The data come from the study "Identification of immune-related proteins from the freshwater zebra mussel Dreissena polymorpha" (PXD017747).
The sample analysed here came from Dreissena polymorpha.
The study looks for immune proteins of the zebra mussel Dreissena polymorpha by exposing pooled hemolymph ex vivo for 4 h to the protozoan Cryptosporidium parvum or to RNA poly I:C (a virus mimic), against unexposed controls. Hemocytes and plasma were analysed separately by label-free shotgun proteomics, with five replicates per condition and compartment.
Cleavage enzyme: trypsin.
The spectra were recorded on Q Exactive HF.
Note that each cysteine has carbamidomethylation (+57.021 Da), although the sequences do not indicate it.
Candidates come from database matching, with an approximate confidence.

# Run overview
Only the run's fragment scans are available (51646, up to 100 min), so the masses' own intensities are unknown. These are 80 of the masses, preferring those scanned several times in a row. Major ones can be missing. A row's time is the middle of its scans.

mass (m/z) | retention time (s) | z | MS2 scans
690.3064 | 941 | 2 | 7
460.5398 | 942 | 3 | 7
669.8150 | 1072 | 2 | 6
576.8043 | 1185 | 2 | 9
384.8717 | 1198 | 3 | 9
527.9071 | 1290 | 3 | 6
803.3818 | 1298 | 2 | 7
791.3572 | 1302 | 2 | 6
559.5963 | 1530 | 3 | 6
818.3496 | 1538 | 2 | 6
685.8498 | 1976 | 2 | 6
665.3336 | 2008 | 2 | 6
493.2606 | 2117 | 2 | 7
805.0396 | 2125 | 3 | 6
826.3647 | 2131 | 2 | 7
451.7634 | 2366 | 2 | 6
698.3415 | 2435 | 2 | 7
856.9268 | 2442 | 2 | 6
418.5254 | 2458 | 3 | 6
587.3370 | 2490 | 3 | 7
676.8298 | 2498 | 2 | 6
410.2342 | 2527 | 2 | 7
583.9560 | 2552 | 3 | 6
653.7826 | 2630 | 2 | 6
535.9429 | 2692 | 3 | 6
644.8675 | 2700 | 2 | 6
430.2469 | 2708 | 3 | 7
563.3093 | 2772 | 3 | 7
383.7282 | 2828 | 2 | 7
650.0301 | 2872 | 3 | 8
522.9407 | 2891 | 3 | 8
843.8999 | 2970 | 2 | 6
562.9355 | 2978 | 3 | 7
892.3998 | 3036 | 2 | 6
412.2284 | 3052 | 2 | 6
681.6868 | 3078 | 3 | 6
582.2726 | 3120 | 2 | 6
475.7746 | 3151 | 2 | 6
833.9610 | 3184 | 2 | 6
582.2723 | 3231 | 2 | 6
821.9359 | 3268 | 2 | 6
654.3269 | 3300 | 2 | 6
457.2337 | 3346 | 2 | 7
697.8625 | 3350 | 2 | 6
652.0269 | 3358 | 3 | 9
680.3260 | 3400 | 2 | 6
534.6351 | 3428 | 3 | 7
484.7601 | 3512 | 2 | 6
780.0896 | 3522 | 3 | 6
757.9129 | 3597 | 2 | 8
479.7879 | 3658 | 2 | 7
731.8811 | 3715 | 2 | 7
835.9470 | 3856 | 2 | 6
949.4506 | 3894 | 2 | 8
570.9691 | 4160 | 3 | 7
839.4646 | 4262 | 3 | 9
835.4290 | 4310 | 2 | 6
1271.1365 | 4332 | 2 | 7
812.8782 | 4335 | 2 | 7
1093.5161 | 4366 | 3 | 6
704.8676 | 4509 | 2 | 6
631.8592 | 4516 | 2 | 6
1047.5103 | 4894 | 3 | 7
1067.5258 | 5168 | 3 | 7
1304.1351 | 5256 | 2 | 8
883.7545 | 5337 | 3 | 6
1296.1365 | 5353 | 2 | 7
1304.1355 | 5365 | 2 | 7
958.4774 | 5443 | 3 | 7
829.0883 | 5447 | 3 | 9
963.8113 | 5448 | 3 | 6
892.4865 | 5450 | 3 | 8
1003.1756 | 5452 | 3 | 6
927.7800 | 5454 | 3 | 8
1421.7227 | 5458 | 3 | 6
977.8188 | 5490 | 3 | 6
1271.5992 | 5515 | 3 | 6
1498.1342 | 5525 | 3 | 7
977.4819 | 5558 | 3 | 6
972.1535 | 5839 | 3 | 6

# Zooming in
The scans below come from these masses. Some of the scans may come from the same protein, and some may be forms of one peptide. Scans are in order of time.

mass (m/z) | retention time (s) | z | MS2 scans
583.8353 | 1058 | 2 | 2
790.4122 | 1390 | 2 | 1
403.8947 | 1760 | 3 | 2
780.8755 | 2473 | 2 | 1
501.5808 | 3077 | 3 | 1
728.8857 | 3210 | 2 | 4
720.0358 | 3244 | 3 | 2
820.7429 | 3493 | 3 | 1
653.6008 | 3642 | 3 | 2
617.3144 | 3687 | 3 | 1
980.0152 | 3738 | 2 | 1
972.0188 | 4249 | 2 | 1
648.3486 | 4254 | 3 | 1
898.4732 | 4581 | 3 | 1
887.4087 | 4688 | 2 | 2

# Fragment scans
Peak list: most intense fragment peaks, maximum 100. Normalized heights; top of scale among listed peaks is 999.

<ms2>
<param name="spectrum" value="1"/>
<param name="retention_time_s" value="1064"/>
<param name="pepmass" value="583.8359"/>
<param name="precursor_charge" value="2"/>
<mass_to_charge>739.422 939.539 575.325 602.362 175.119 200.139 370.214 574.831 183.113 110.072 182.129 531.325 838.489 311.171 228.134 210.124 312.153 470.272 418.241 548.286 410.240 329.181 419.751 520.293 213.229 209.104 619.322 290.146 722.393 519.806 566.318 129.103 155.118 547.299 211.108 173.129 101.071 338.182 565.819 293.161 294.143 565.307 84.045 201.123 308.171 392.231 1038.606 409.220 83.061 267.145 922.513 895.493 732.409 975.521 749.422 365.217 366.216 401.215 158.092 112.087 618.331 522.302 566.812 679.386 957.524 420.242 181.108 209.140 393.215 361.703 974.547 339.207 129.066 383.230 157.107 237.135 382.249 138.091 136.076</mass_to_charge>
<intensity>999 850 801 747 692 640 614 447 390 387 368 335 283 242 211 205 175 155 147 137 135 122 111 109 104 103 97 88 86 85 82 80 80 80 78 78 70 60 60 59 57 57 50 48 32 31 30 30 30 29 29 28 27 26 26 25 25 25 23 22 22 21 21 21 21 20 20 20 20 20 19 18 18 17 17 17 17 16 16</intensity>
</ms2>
Fragment ions: y1 +R = 175.12; y2 +D = 290.15; y3 +K = 418.24; y4 +L = 531.33; y5 +A = 602.36; y6 +H = 739.42; y6^2 = 370.21; y7 +V = 838.49; y7^2 = 419.75; y8 +T = 939.54; y8^2 = 470.27; y9 +V = 1038.61; y9^2 = 519.81; b2 +QV = 228.13; b3 +T = 329.18; b5 +VH = 565.31; y1-H2O = 157.11; y1-NH3 = 158.09; y3-NH3 = 401.22; y6-NH3 = 722.39; y6-NH3^2 = 361.70; y8-NH3 = 922.51; b2-H2O = 210.12; b2-NH3 = 211.11; b3-H2O = 311.17; b3-NH3 = 312.15; b4-H2O = 410.24; b5-H2O = 547.30; b5-NH3 = 548.29; b6-H2O = 618.33; b6-NH3 = 619.32; b7-NH3 = 732.41; b7-H2O^2 = 366.22; b9-H2O = 974.55; b9-NH3 = 975.52; a1 = 101.07; a2 = 200.14; parent-H2O^2 = 574.83; parent-NH3^2 = 575.33; int(VT-CO) = 173.13; int(HA-CO) = 181.11; int(VT-H2O) = 183.11; int(VT) = 201.12; int(HA) = 209.10; int(VH-CO) = 209.14; int(VH) = 237.14; int(VHA) = 308.17; int(TVH) = 338.18; int(TVHA) = 409.22; immonium Q-NH3 = 84.05; immonium H = 110.07; immonium R-NH3 = 112.09
Candidate: QVTVHALKDR, probability 0.99

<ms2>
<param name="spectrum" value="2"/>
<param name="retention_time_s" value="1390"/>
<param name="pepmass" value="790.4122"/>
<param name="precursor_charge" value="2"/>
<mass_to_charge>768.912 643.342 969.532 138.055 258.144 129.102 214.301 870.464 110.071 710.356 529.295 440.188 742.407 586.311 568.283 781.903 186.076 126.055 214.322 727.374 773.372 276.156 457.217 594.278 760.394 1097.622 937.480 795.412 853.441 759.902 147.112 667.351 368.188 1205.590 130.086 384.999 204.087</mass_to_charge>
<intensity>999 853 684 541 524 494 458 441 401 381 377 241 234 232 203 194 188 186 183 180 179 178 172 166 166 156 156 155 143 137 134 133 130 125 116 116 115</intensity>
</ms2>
Fragment ions: y1 +K = 147.11; y2 +E = 276.16; y5 +PGV = 529.30; y6 +G = 586.31; y7 +G = 643.34; y8 +V = 742.41; y9 +Q = 870.46; y10 +V = 969.53; y11 +K = 1097.62; b7 = 710.36; b9 +QV = 937.48; b13 = 1205.59; y1-H2O = 129.10; y1-NH3 = 130.09; y2-H2O = 258.14; y9-NH3 = 853.44; parent-NH3^2 = 781.90; immonium H = 110.07
Candidate: (carb)-TGGSHKVQVGGPGVEK, probability 0.70; else TGGSHK(carb)VQVGGPGVEK, probability 0.15
Too few site-determining ions to place the modification firmly.

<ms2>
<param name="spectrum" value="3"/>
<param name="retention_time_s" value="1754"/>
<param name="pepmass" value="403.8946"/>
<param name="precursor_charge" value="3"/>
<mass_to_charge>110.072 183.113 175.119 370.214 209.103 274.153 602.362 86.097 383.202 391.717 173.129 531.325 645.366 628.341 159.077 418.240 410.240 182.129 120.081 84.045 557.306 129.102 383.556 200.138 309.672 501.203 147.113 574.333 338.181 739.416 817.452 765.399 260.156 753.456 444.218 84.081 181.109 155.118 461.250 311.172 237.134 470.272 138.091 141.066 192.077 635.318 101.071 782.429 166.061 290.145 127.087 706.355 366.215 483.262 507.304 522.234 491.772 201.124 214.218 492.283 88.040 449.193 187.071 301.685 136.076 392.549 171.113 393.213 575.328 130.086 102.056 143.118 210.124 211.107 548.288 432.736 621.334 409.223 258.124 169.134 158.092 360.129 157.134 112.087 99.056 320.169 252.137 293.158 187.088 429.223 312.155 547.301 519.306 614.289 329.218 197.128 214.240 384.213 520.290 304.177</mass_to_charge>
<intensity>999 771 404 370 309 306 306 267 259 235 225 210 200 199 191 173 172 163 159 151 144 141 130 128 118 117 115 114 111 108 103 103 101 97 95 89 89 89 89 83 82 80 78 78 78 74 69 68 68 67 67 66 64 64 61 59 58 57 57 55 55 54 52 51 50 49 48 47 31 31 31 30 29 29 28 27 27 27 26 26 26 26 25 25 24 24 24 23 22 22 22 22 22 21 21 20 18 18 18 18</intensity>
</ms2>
Compared with scan 1, this peptide measures about 43.00 Da heavier. The peaks in common include scan 1's y1 and y2. Moved by the same mass, divided by the ion's charge: scan 1's y3 to 461.25, y4 to 574.33, y5 to 645.37, y6 to 782.43, y6^2 to 391.72.
Fragment ions: y1 +R = 175.12; y2 +D = 290.15; y3 +K(carb) = 461.25; y4 +L = 574.33; y5 +A = 645.37; y6 +H = 782.43; y6^2 = 391.72; y8^2 +TV = 491.77; y1-NH3 = 158.09; y3-NH3 = 444.22; y4-NH3 = 557.31; y5-NH3 = 628.34; y6-NH3 = 765.40; y6-NH3^2 = 383.20; y7-NH3^2 = 432.74; y8-NH3^2 = 483.26; b2-H2O = 210.12; b2-NH3 = 211.11; b3-H2O = 311.17; b3-NH3 = 312.16; b4-H2O = 410.24; b5-H2O = 547.30; b5-NH3 = 548.29; b5-H2O^2 = 274.15; b6-H2O^2 = 309.67; b7-H2O^2 = 366.22; a1 = 101.07; a2 = 200.14; int(VT-CO) = 173.13; int(HA-CO) = 181.11; int(VT-H2O) = 183.11; int(VT) = 201.12; int(HA) = 209.10; int(VH) = 237.13; int(TVH) = 338.18; int(TVHA) = 409.22; immonium Q-NH3 = 84.05; immonium L/I = 86.10; immonium D = 88.04; immonium H = 110.07; immonium R-NH3 = 112.09
Candidate: QVTVHALK(carb)DR, probability 0.85

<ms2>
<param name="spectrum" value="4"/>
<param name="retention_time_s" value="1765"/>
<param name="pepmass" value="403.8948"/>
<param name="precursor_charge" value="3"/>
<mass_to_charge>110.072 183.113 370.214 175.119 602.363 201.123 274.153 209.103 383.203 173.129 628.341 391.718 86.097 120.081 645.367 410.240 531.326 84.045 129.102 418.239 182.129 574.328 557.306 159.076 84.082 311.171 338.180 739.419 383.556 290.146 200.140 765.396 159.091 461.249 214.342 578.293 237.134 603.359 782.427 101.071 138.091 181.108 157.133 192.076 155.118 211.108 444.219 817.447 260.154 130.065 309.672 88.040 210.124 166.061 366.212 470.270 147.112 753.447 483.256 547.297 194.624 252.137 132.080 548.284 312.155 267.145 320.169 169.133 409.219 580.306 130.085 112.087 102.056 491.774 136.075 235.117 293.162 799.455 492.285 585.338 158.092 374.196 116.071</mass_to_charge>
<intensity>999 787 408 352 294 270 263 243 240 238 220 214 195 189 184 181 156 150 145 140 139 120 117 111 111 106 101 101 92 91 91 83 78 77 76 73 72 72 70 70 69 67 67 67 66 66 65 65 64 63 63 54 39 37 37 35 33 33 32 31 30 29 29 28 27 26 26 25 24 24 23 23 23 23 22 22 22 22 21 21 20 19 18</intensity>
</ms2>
The same precursor as scan 3 and at about the same time. Shared peaks include scan 3's y1, y2, y3, y4, y5, y6, y6^2 and y8^2.
Fragment ions: y1 +R = 175.12; y2 +D = 290.15; y3 +K(carb) = 461.25; y4 +L = 574.33; y5 +A = 645.37; y6 +H = 782.43; y6^2 = 391.72; y8^2 +TV = 491.77; y1-NH3 = 158.09; y3-NH3 = 444.22; y4-NH3 = 557.31; y5-NH3 = 628.34; y6-NH3 = 765.40; y6-NH3^2 = 383.20; y8-NH3^2 = 483.26; b2-H2O = 210.12; b2-NH3 = 211.11; b3-H2O = 311.17; b3-NH3 = 312.16; b4-H2O = 410.24; b5-H2O = 547.30; b5-NH3 = 548.28; b5-H2O^2 = 274.15; b6-H2O^2 = 309.67; b7-H2O^2 = 366.21; a1 = 101.07; a2 = 200.14; int(VT-CO) = 173.13; int(HA-CO) = 181.11; int(VT-H2O) = 183.11; int(VT) = 201.12; int(HA) = 209.10; int(VH) = 237.13; int(TVH-H2O) = 320.17; int(TVH) = 338.18; int(TVHA) = 409.22; immonium Q-NH3 = 84.05; immonium L/I = 86.10; immonium D = 88.04; immonium H = 110.07; immonium R-NH3 = 112.09
Candidate: QVTVHALK(carb)DR, probability 0.90

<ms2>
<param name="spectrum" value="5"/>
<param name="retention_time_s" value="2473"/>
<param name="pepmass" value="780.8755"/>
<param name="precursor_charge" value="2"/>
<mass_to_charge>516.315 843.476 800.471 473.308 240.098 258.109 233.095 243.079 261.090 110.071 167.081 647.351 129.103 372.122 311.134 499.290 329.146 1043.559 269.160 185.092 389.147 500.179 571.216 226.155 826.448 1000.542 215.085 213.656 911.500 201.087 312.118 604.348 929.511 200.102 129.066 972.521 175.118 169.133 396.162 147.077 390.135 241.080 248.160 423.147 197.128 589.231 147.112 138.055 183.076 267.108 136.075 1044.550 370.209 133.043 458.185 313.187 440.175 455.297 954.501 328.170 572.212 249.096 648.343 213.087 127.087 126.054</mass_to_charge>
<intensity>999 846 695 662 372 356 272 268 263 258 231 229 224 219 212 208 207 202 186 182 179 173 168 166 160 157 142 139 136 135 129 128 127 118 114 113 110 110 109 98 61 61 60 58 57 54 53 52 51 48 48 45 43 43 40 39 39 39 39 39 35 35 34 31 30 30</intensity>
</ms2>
Fragment ions: y1 +K = 147.11; y2 +T = 248.16; y4 +PK(carb) = 516.32; y5 +M = 647.35; y7 +PV = 843.48; y8 +E = 972.52; y9 +A = 1043.56; b2 +EM = 261.09; b3 +E = 390.14; b5 +QA = 589.23; y1-H2O = 129.10; y4-NH3 = 499.29; y7-NH3 = 826.45; y8-H2O = 954.50; b2-H2O = 243.08; b3-H2O = 372.12; b4-H2O = 500.18; b5-H2O = 571.22; b5-NH3 = 572.21; a2 = 233.10; int(PV-CO) = 169.13; int(AE-H2O) = 183.08; int(PV) = 197.13; int(QA) = 200.10; int(AE) = 201.09; int(EQ-H2O) = 240.10; int(EQ) = 258.11; int(PK(carb)) = 269.16; int(EQA-H2O) = 311.13; int(PVM) = 328.17; int(EQA) = 329.15; int(PK(carb)T) = 370.21; int(MEQ) = 389.15; int(EQAE) = 458.19
Candidate: EMEQAEPVMPK(carb)TK, probability 0.90

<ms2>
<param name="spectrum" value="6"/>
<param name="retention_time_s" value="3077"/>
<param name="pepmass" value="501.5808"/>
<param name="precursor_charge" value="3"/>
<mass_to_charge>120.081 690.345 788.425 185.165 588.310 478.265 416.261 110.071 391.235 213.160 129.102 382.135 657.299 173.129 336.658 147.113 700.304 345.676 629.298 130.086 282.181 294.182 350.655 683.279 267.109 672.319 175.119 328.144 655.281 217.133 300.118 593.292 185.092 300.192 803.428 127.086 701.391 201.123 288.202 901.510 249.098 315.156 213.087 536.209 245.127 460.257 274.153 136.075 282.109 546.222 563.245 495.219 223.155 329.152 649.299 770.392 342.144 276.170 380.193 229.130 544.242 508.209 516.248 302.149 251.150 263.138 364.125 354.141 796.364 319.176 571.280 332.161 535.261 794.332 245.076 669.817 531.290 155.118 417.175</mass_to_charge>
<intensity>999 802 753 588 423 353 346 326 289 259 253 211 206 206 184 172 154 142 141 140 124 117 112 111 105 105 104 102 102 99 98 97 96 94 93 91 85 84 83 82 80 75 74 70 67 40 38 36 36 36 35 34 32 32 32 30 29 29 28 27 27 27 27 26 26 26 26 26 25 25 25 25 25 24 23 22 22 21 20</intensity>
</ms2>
Fragment ions: y1 +K = 147.11; y2 +F = 294.18; y3 +P = 391.24; y4 +S = 478.27; y5 +D = 593.29; y6 +P = 690.35; y6^2 = 345.68; y7 +I = 803.43; b2 +FK(carb) = 319.18; b4 +DE = 563.25; b5 +H = 700.30; b5^2 = 350.66; y1-H2O = 129.10; y1-NH3 = 130.09; y2-H2O = 276.17; y4-H2O = 460.26; b2-NH3 = 302.15; b3-NH3 = 417.18; b4-NH3 = 546.22; b5-NH3 = 683.28; b5-NH3^2 = 342.14; b6-NH3 = 796.36; int(SP) = 185.09; int(PD) = 213.09; int(PF-CO) = 217.13; int(HI-CO) = 223.16; int(DE) = 245.08; int(PF) = 245.13; int(EH-H2O) = 249.10; int(HI) = 251.15; int(EH) = 267.11; int(PDS-H2O) = 282.11; int(PDS) = 300.12; int(SPF) = 332.16; int(DEH-H2O) = 364.13; int(EHI) = 380.19; int(DEH) = 382.14; int(DEHI) = 495.22; int(PDSPF) = 544.24; immonium H = 110.07; immonium F = 120.08
Candidate: FK(carb)DEHIPDSPFK, probability 0.45; else (carb)-FKDEHIPDSPFK, probability 0.40
Too few site-determining ions to place the modification firmly.

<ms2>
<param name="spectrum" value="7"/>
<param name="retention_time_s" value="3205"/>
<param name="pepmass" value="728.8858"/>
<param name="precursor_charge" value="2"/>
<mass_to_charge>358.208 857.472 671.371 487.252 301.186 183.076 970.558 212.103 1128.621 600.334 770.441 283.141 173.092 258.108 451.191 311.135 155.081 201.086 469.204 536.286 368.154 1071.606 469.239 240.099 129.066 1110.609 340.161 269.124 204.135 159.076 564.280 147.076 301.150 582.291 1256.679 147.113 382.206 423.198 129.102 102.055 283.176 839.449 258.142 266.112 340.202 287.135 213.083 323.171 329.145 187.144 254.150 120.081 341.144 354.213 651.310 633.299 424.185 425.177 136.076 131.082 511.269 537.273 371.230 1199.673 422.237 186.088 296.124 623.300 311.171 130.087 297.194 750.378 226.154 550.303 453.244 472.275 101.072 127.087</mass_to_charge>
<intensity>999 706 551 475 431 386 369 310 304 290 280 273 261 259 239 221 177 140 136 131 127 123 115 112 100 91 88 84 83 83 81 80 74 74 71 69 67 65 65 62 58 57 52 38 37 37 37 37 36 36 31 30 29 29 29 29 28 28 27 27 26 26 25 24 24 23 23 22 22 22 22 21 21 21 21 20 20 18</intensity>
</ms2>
Fragment ions: y1 +K = 147.11; y2 +G = 204.14; y3 +P = 301.19; y4 +G = 358.21; y5 +E = 487.25; y6 +I = 600.33; y7 +A = 671.37; y8 +V = 770.44; y9 +S = 857.47; y10 +L = 970.56; y11 +T = 1071.61; y12 +G = 1128.62; y13 +A = 1199.67; y14 +G = 1256.68; b2 +EA = 201.09; b3 +G = 258.11; b4 +A = 329.15; y1-H2O = 129.10; y1-NH3 = 130.09; y3-H2O = 283.18; y5-H2O = 469.24; y9-H2O = 839.45; y12-H2O = 1110.61; b2-H2O = 183.08; b3-H2O = 240.10; b4-H2O = 311.14; b5-H2O = 368.15; b6-H2O = 469.20; b7-H2O = 582.29; a1 = 102.06; a2 = 173.09; a4 = 301.15; int(AG-CO) = 101.07; int(GP-CO) = 127.09; int(AG) = 129.07; int(GT-CO) = 131.08; int(GP) = 155.08; int(GT) = 159.08; int(GAG) = 186.09; int(GPG) = 212.10; int(GAGT) = 287.14; int(EGPG) = 341.14; int(LSVA) = 371.23
Candidate: EAGAGTLSVAIEGPGK, probability 0.99

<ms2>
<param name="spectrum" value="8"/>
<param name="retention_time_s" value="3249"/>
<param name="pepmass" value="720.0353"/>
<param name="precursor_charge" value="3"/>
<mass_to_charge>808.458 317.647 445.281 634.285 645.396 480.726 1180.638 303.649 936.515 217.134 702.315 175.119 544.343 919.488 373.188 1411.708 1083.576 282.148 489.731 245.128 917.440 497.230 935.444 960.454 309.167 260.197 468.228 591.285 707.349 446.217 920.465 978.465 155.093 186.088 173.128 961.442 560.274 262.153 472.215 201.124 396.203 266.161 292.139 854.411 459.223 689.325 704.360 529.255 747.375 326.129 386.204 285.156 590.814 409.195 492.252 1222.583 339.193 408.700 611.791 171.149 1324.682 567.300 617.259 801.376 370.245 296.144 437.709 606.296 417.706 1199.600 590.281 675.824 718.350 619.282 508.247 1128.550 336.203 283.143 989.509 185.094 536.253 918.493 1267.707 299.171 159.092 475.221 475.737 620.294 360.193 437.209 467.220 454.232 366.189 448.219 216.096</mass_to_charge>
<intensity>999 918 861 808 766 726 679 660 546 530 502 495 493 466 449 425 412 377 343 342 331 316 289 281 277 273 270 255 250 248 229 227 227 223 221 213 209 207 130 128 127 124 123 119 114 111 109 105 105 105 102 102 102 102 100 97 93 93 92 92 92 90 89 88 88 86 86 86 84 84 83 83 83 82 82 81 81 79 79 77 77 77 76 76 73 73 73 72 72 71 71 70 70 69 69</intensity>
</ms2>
Fragment ions: y2 +LK = 260.20; y4 +GQ = 445.28; y5 +V = 544.34; y6 +T = 645.40; y7 +Y = 808.46; y8 +Q = 936.52; y9 +F = 1083.58; y10 +P = 1180.64; y10^2 = 590.81; y12 +GS = 1324.68; y13 +S = 1411.71; b2 +HK(carb) = 309.17; b3 +G = 366.19; b4 +M = 497.23; b5 +H = 634.29; b5^2 = 317.65; b6 +I = 747.38; b7^2 +S = 417.71; b8^2 +G = 446.22; b9 +S = 978.47; b9^2 = 489.73; b11 +PF = 1222.58; b11^2 = 611.79; b12^2 +Q = 675.82; y3-H2O = 370.25; y8-H2O = 918.49; y8-NH3 = 919.49; b2-NH3 = 292.14; b5-NH3 = 617.26; b7-H2O^2 = 408.70; b7-NH3^2 = 409.20; b8-H2O^2 = 437.21; b8-NH3^2 = 437.71; b9-H2O = 960.45; b9-NH3 = 961.44; b9-H2O^2 = 480.73; b10-H2O^2 = 529.26; a5 = 606.30; int(IS-CO) = 173.13; int(SP) = 185.09; int(GQ) = 186.09; int(IS) = 201.12; int(PF-CO) = 217.13; int(PF) = 245.13; int(VGQ) = 285.16; int(GQL) = 299.17; int(GMH) = 326.13; int(PFQ) = 373.19; int(TVGQ) = 386.20; int(PFQY) = 536.25
Candidate: HK(carb)GMHISGSPFQYTVGQLK, probability 0.80; else (carb)-HKGMHISGSPFQYTVGQLK, probability 0.10
Too few site-determining ions to place the modification firmly.

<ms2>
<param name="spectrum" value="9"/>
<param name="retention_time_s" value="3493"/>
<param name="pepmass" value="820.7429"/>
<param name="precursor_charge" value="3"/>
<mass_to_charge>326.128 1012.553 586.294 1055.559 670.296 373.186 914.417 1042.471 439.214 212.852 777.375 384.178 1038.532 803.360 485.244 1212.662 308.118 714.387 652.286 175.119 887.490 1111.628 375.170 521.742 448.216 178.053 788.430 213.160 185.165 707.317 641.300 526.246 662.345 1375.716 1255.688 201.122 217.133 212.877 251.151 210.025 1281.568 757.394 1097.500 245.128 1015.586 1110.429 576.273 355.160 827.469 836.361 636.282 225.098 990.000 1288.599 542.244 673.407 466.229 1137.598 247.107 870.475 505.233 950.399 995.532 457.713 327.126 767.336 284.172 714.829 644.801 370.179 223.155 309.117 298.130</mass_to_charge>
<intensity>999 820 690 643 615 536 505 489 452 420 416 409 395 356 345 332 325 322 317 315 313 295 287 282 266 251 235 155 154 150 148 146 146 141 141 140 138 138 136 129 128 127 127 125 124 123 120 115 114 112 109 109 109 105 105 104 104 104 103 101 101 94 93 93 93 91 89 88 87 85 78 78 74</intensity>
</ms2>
Fragment ions: y2 +HK = 284.17; y5 +GGS = 485.24; y6 +T = 586.29; y7 +K(carb) = 757.39; y8 +L = 870.48; y10 +GQ = 1055.56; y12 +TV = 1255.69; b3 +GMH = 326.13; b4 +I = 439.21; b5 +S = 526.25; b7 +GS = 670.30; b8^2 +P = 384.18; b9 +F = 914.42; b9^2 = 457.71; b10 +Q = 1042.47; b10^2 = 521.74; y10-NH3 = 1038.53; y11-NH3 = 1137.60; b3-H2O = 308.12; b7-H2O = 652.29; b8-H2O^2 = 375.17; a3 = 298.13; int(IS) = 201.12; int(PF-CO) = 217.13; int(HI-CO) = 223.16; int(SH) = 225.10; int(PF) = 245.13; int(HI) = 251.15; int(PFQ) = 373.19
Candidate: GMHISGSPFQYTVGQLK(carb)TGGSHK, probability 0.60

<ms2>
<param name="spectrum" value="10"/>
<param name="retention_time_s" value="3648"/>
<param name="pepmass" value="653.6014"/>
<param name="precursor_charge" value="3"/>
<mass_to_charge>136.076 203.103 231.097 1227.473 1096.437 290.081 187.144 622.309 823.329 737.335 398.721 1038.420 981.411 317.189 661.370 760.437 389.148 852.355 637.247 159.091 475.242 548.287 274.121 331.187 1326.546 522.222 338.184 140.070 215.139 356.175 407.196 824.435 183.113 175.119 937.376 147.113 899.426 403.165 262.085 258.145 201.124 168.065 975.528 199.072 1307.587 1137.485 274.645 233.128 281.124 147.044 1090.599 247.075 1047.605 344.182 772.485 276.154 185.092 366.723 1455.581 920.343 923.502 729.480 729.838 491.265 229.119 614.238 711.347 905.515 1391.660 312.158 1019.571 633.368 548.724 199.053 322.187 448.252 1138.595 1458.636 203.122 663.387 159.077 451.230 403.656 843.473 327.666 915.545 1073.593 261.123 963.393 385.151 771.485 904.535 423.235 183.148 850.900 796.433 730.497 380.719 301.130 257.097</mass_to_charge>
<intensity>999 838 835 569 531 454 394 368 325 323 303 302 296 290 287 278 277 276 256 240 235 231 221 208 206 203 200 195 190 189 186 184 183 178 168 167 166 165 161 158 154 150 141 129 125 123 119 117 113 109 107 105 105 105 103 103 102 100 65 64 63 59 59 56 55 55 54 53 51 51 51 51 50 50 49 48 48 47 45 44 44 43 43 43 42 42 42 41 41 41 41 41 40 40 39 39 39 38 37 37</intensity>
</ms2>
Fragment ions: y1 +R = 175.12; y2 +Y = 338.18; y3 +H = 475.24; y4 +F = 622.31; y5 +D = 737.34; y6 +D = 852.36; y7 +E = 981.41; y8 +D = 1096.44; y8^2 = 548.72; y9 +M = 1227.47; y9^2 = 614.24; y10 +V = 1326.55; y11 +E = 1455.58; b2 +TE = 231.10; b3 +L = 344.18; y7-H2O = 963.39; a2 = 203.10; int(ELC-H2O) = 385.15; int(CEV) = 389.15; int(ELC) = 403.17; immonium Y = 136.08
Candidate: TELCEVMDEDDFHYR, probability 0.99

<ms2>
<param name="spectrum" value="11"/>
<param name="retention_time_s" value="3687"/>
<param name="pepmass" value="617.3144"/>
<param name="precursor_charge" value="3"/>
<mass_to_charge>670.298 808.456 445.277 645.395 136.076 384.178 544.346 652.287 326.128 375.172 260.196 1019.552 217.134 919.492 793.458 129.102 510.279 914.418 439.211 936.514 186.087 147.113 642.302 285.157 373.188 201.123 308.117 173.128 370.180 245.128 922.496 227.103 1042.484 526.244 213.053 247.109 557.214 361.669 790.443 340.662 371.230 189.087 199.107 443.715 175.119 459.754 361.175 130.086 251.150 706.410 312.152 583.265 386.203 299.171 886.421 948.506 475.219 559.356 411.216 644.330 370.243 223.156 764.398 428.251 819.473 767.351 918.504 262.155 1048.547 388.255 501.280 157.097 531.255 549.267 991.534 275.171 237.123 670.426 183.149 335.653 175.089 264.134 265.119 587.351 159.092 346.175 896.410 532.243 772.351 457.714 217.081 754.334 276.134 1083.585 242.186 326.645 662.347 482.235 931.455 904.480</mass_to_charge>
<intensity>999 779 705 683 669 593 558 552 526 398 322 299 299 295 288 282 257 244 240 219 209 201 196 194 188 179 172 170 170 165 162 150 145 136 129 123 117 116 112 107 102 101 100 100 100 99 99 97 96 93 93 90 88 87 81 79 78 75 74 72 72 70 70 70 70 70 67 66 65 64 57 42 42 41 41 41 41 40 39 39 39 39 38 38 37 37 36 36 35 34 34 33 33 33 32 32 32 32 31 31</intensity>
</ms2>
Fragment ions: y1 +K = 147.11; y2 +L = 260.20; y3 +Q = 388.26; y4 +G = 445.28; y5 +V = 544.35; y6 +T = 645.40; y7 +Y = 808.46; y8 +Q = 936.51; y9 +F = 1083.59; b3 +GMH = 326.13; b4 +I = 439.21; b5 +S = 526.24; b6 +G = 583.27; b7 +S = 670.30; b7^2 = 335.65; b8 +P = 767.35; b8^2 = 384.18; b9 +F = 914.42; b9^2 = 457.71; b10 +Q = 1042.48; y1-H2O = 129.10; y1-NH3 = 130.09; y2-H2O = 242.19; y3-H2O = 370.24; y3-NH3 = 371.23; y4-NH3 = 428.25; y7-H2O = 790.44; y8-H2O = 918.50; y8-NH3 = 919.49; y8-H2O^2 = 459.75; b3-H2O = 308.12; b7-H2O = 652.29; b7-H2O^2 = 326.65; b8-H2O^2 = 375.17; b9-H2O = 896.41; a4 = 411.22; a7 = 642.30; a9 = 886.42; int(VG) = 157.10; int(IS-CO) = 173.13; int(GQ) = 186.09; int(IS) = 201.12; int(PF-CO) = 217.13; int(HI-CO) = 223.16; int(YT-CO) = 237.12; int(PF) = 245.13; int(YT-H2O) = 247.11; int(HI) = 251.15; int(YT) = 265.12; int(FQ) = 276.13; int(VGQ) = 285.16; int(GQL) = 299.17; int(PFQ) = 373.19; int(TVGQ) = 386.20; immonium Y = 136.08
Candidate: GMHISGSPFQYTVGQLK, probability 0.99

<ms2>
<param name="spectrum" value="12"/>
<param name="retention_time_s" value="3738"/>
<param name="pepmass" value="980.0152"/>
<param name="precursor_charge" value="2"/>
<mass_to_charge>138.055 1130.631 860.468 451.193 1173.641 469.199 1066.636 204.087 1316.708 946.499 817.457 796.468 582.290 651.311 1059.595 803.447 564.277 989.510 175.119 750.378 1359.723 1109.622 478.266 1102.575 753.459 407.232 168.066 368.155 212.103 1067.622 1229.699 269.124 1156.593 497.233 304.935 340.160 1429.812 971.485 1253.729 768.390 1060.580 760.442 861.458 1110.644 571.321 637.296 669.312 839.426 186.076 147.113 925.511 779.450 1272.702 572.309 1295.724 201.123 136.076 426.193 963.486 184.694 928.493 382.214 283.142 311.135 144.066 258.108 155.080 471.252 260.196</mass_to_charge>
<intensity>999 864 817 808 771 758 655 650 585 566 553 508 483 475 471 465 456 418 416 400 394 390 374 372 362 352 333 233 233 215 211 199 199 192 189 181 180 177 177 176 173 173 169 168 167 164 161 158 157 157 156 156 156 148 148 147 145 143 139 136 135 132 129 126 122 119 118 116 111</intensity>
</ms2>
Against scan 7, the neutral mass is about 502.26 Da heavier. Recurring here: scan 7's b3 and y1. Shifted by that mass: that scan's y3 to 803.45 (y7 here), y4 to 860.47 (y8 here), y5 to 989.51 (y9 here), y6 to 1102.58 (y10 here), y7 to 1173.64 (y11 here).
Fragment ions: y1 +K = 147.11; y2 +I = 260.20; y3 +M(ox) = 407.23; y4 +A = 478.27; y7 +PGK(carb) = 803.45; y8 +G = 860.47; y9 +E = 989.51; y10 +I = 1102.58; y11 +A = 1173.64; y12 +V = 1272.70; y13 +S = 1359.72; b3 +EAG = 258.11; b13 = 1156.59; y8-CH4SO = 796.47; y9-CH4SO = 925.51; y13-CH4SO = 1295.72; b4-H2O = 311.14; b5-H2O = 368.16; b6-H2O = 469.20; b7-H2O = 582.29; b8-H2O = 669.31; b9-H2O = 768.39; b10-H2O = 839.43; parent-NH3^2 = 971.49; int(GPG) = 212.10
Candidate: EAGAGTLSVAIEGPGK(carb)AM(ox)IK, probability 0.90

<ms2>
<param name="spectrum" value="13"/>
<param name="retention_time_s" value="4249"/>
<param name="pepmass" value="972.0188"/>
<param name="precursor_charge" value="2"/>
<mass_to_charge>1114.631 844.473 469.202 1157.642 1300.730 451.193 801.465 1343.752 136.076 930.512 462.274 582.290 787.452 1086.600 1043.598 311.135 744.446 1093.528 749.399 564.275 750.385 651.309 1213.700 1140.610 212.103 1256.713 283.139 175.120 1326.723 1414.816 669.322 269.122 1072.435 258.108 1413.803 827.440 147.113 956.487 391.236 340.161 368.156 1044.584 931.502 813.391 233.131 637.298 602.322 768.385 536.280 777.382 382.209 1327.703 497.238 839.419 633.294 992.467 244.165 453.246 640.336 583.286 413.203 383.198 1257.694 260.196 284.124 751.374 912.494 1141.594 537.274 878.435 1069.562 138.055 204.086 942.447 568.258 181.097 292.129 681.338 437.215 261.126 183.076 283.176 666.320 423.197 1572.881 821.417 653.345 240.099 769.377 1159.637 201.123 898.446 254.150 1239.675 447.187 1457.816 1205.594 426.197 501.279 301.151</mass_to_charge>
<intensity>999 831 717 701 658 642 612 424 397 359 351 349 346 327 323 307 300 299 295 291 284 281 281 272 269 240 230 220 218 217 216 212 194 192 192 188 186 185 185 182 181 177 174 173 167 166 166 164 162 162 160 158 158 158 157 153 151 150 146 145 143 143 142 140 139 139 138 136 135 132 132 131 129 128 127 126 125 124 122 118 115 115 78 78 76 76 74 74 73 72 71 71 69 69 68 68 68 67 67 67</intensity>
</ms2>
Fragment ions: nothing assigned
Candidate: unassigned

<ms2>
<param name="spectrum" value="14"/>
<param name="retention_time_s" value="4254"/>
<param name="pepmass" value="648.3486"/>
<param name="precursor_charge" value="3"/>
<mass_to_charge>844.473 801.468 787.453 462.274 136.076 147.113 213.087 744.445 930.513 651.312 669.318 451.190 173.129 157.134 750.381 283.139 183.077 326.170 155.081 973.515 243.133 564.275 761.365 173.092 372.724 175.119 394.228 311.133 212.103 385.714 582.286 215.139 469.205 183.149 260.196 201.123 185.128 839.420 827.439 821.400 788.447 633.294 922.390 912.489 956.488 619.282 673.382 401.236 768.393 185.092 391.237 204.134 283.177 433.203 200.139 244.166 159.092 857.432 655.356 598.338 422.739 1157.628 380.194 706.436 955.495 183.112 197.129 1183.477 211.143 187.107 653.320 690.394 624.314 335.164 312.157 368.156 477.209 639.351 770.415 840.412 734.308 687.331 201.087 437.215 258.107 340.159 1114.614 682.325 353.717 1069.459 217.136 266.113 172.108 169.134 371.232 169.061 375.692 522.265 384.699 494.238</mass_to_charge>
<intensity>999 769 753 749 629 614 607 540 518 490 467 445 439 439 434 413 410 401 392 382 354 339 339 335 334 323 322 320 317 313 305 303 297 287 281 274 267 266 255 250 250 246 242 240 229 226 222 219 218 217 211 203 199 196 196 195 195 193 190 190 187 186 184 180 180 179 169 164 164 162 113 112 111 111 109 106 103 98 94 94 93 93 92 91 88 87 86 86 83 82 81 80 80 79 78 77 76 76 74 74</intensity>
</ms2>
Relative to scan 12, this peptide measures about 15.99 Da lighter. The peaks in common include that scan's b3, y1 and y2. Shifted by that mass: that scan's y3 to 391.24, y4 to 462.27, y7 to 787.45, y8 to 844.47, y9 to 973.52.
Fragment ions: y1 +K = 147.11; y2 +I = 260.20; y3 +M = 391.24; y4 +A = 462.27; y6 +GK(carb) = 690.39; y7 +P = 787.45; y7^2 = 394.23; y8 +G = 844.47; y8^2 = 422.74; y9 +E = 973.52; y11 +AI = 1157.63; b2 +EA = 201.09; b3 +G = 258.11; b8 = 687.33; b10 +VA = 857.43; y7-NH3 = 770.42; y7-NH3^2 = 385.71; y8-NH3 = 827.44; y9-H2O = 955.50; y9-NH3 = 956.49; b2-H2O = 183.08; b4-H2O = 311.13; b5-H2O = 368.16; b6-H2O = 469.21; b7-H2O = 582.29; b8-H2O = 669.32; b9-H2O = 768.39; b10-H2O = 839.42; a2 = 173.09; int(GPG) = 212.10; int(TLSV) = 401.24
Candidate: EAGAGTLSVAIEGPGK(carb)AMIK, probability 0.90

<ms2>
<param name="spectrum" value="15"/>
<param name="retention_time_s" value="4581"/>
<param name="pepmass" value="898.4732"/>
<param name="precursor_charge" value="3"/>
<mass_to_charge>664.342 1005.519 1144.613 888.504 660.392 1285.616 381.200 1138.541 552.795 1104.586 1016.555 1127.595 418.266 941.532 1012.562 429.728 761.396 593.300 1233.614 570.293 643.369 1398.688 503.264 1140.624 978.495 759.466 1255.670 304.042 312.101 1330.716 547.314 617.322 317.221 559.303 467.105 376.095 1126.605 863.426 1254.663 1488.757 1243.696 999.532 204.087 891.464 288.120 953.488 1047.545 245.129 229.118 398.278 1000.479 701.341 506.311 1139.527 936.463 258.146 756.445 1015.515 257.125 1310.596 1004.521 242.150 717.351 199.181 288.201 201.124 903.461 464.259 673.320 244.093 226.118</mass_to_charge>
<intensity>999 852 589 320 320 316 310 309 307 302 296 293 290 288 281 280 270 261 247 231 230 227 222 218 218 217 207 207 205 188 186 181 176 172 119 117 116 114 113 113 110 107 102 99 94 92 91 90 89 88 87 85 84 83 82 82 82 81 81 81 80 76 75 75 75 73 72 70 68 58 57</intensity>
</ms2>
Fragment ions: y2 +IR = 288.20; y4 +AF = 506.31; y5 +H = 643.37; y6 +L = 756.45; y8 +GQ = 941.53; y9 +A = 1012.56; y11 +GA = 1140.62; y12 +N(deam) = 1255.67; y21^2 = 1104.59; b3 +GLS = 258.15; b10 = 1004.52
Candidate: GLSIDKAATFTVSFN(deam)GAAGQLHAFIR, probability 0.70; else GLSIDKAATFTVSFNGAAGQLHAFIR isolated at M+1, probability 0.20
Either deamidation, or the instrument picked a heavier isotope.

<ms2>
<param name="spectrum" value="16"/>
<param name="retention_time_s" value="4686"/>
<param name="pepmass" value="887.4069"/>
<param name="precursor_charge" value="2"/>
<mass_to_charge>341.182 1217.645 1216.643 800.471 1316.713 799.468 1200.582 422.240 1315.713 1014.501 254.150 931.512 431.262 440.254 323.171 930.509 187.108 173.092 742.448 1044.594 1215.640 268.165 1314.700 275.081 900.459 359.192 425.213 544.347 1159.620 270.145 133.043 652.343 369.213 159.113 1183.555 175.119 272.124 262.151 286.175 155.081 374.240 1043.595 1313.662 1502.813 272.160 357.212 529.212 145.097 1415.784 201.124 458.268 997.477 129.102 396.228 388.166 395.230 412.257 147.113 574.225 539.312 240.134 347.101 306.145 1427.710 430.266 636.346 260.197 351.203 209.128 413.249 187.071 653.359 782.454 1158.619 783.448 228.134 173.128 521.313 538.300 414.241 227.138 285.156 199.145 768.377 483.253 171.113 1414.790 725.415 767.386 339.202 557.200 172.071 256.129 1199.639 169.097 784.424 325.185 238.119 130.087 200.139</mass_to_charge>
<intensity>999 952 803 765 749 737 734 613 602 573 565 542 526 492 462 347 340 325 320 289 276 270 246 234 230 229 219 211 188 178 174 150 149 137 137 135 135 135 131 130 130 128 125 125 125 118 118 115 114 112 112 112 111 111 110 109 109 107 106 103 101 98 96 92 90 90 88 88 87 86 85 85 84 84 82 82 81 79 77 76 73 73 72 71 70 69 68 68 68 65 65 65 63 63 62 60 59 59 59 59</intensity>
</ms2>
Fragment ions: y1 +R = 175.12; y2 +S = 262.15; y3 +Y = 425.21; y4 +I = 538.30; y5 +N = 652.34; y7 +TF = 900.46; y8 +N = 1014.50; y9 +W = 1200.58; y10 +L = 1313.66; y11 +N = 1427.71; b2 +GE = 187.07; b3 +C = 347.10; b5 +NL = 574.23; y8-NH3 = 997.48; y9-NH3 = 1183.56; b5-NH3 = 557.20; immonium C(cam) = 133.04
Candidate: GECNLWNTFNIYSR, probability 0.90
Probably mixed in: ATVSVVGDIMGPTLGNLK, 2+, precursor 886.49. Ions: y1 = 147.11; b2 = 173.09; y2 = 260.20; b3 = 272.16; b4 = 359.19; y3 = 374.24; y4 = 431.26; y5 = 544.35; y7 = 742.45; y8 = 799.47; y9 = 930.51; y10 = 1043.60; y11 = 1158.62; y12 = 1215.64

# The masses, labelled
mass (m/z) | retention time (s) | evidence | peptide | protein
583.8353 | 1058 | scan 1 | QVTVHALKDR | Filamin-A (A0A9D4RKE0)
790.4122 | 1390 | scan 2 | (carb)-TGGSHKVQVGGPGVEK (site uncertain) | Filamin-A (A0A9D4RKE0)
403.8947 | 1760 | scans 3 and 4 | QVTVHALK(carb)DR | Filamin-A (A0A9D4RKE0)
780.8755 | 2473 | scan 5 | EMEQAEPVMPK(carb)TK | Filamin-A (A0A9D4RKE0)
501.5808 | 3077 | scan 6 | FK(carb)DEHIPDSPFK (site uncertain) | Filamin-A (A0A9D4RKE0)
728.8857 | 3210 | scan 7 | EAGAGTLSVAIEGPGK | Filamin-A (A0A9D4RKE0)
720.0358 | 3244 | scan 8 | HK(carb)GMHISGSPFQYTVGQLK (site uncertain) | Filamin-A (A0A9D4RKE0)
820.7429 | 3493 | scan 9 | GMHISGSPFQYTVGQLK(carb)TGGSHK (uncertain) | Filamin-A (A0A9D4RKE0), if the peptide is right
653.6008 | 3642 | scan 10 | TELCEVMDEDDFHYR | Filamin-A (A0A9D4RKE0)
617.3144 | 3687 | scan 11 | GMHISGSPFQYTVGQLK | Filamin-A (A0A9D4RKE0)
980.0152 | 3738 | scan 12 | EAGAGTLSVAIEGPGK(carb)AM(ox)IK | Filamin-A (A0A9D4RKE0)
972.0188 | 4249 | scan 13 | unknown | -
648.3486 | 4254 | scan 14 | EAGAGTLSVAIEGPGK(carb)AMIK | Filamin-A (A0A9D4RKE0)
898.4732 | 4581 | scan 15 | GLSIDKAATFTVSFN(deam)GAAGQLHAFIR (uncertain) | Filamin-A (A0A9D4RKE0)
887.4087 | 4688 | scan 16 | GECNLWNTFNIYSR | Filamin-A (A0A9D4RKE0)

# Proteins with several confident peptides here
- Scans 1, 2, 3, 4, 5, 6, 7, 8, 10, 11, 12, 14, 15 and 16: 11 peptides of Filamin-A (DPMN_032751, A0A9D4RKE0). These scans cover residues 356-368, 394-408, 425-493, 520-531 and 543-578 of its 916 residues. Scan 9 may belong here too.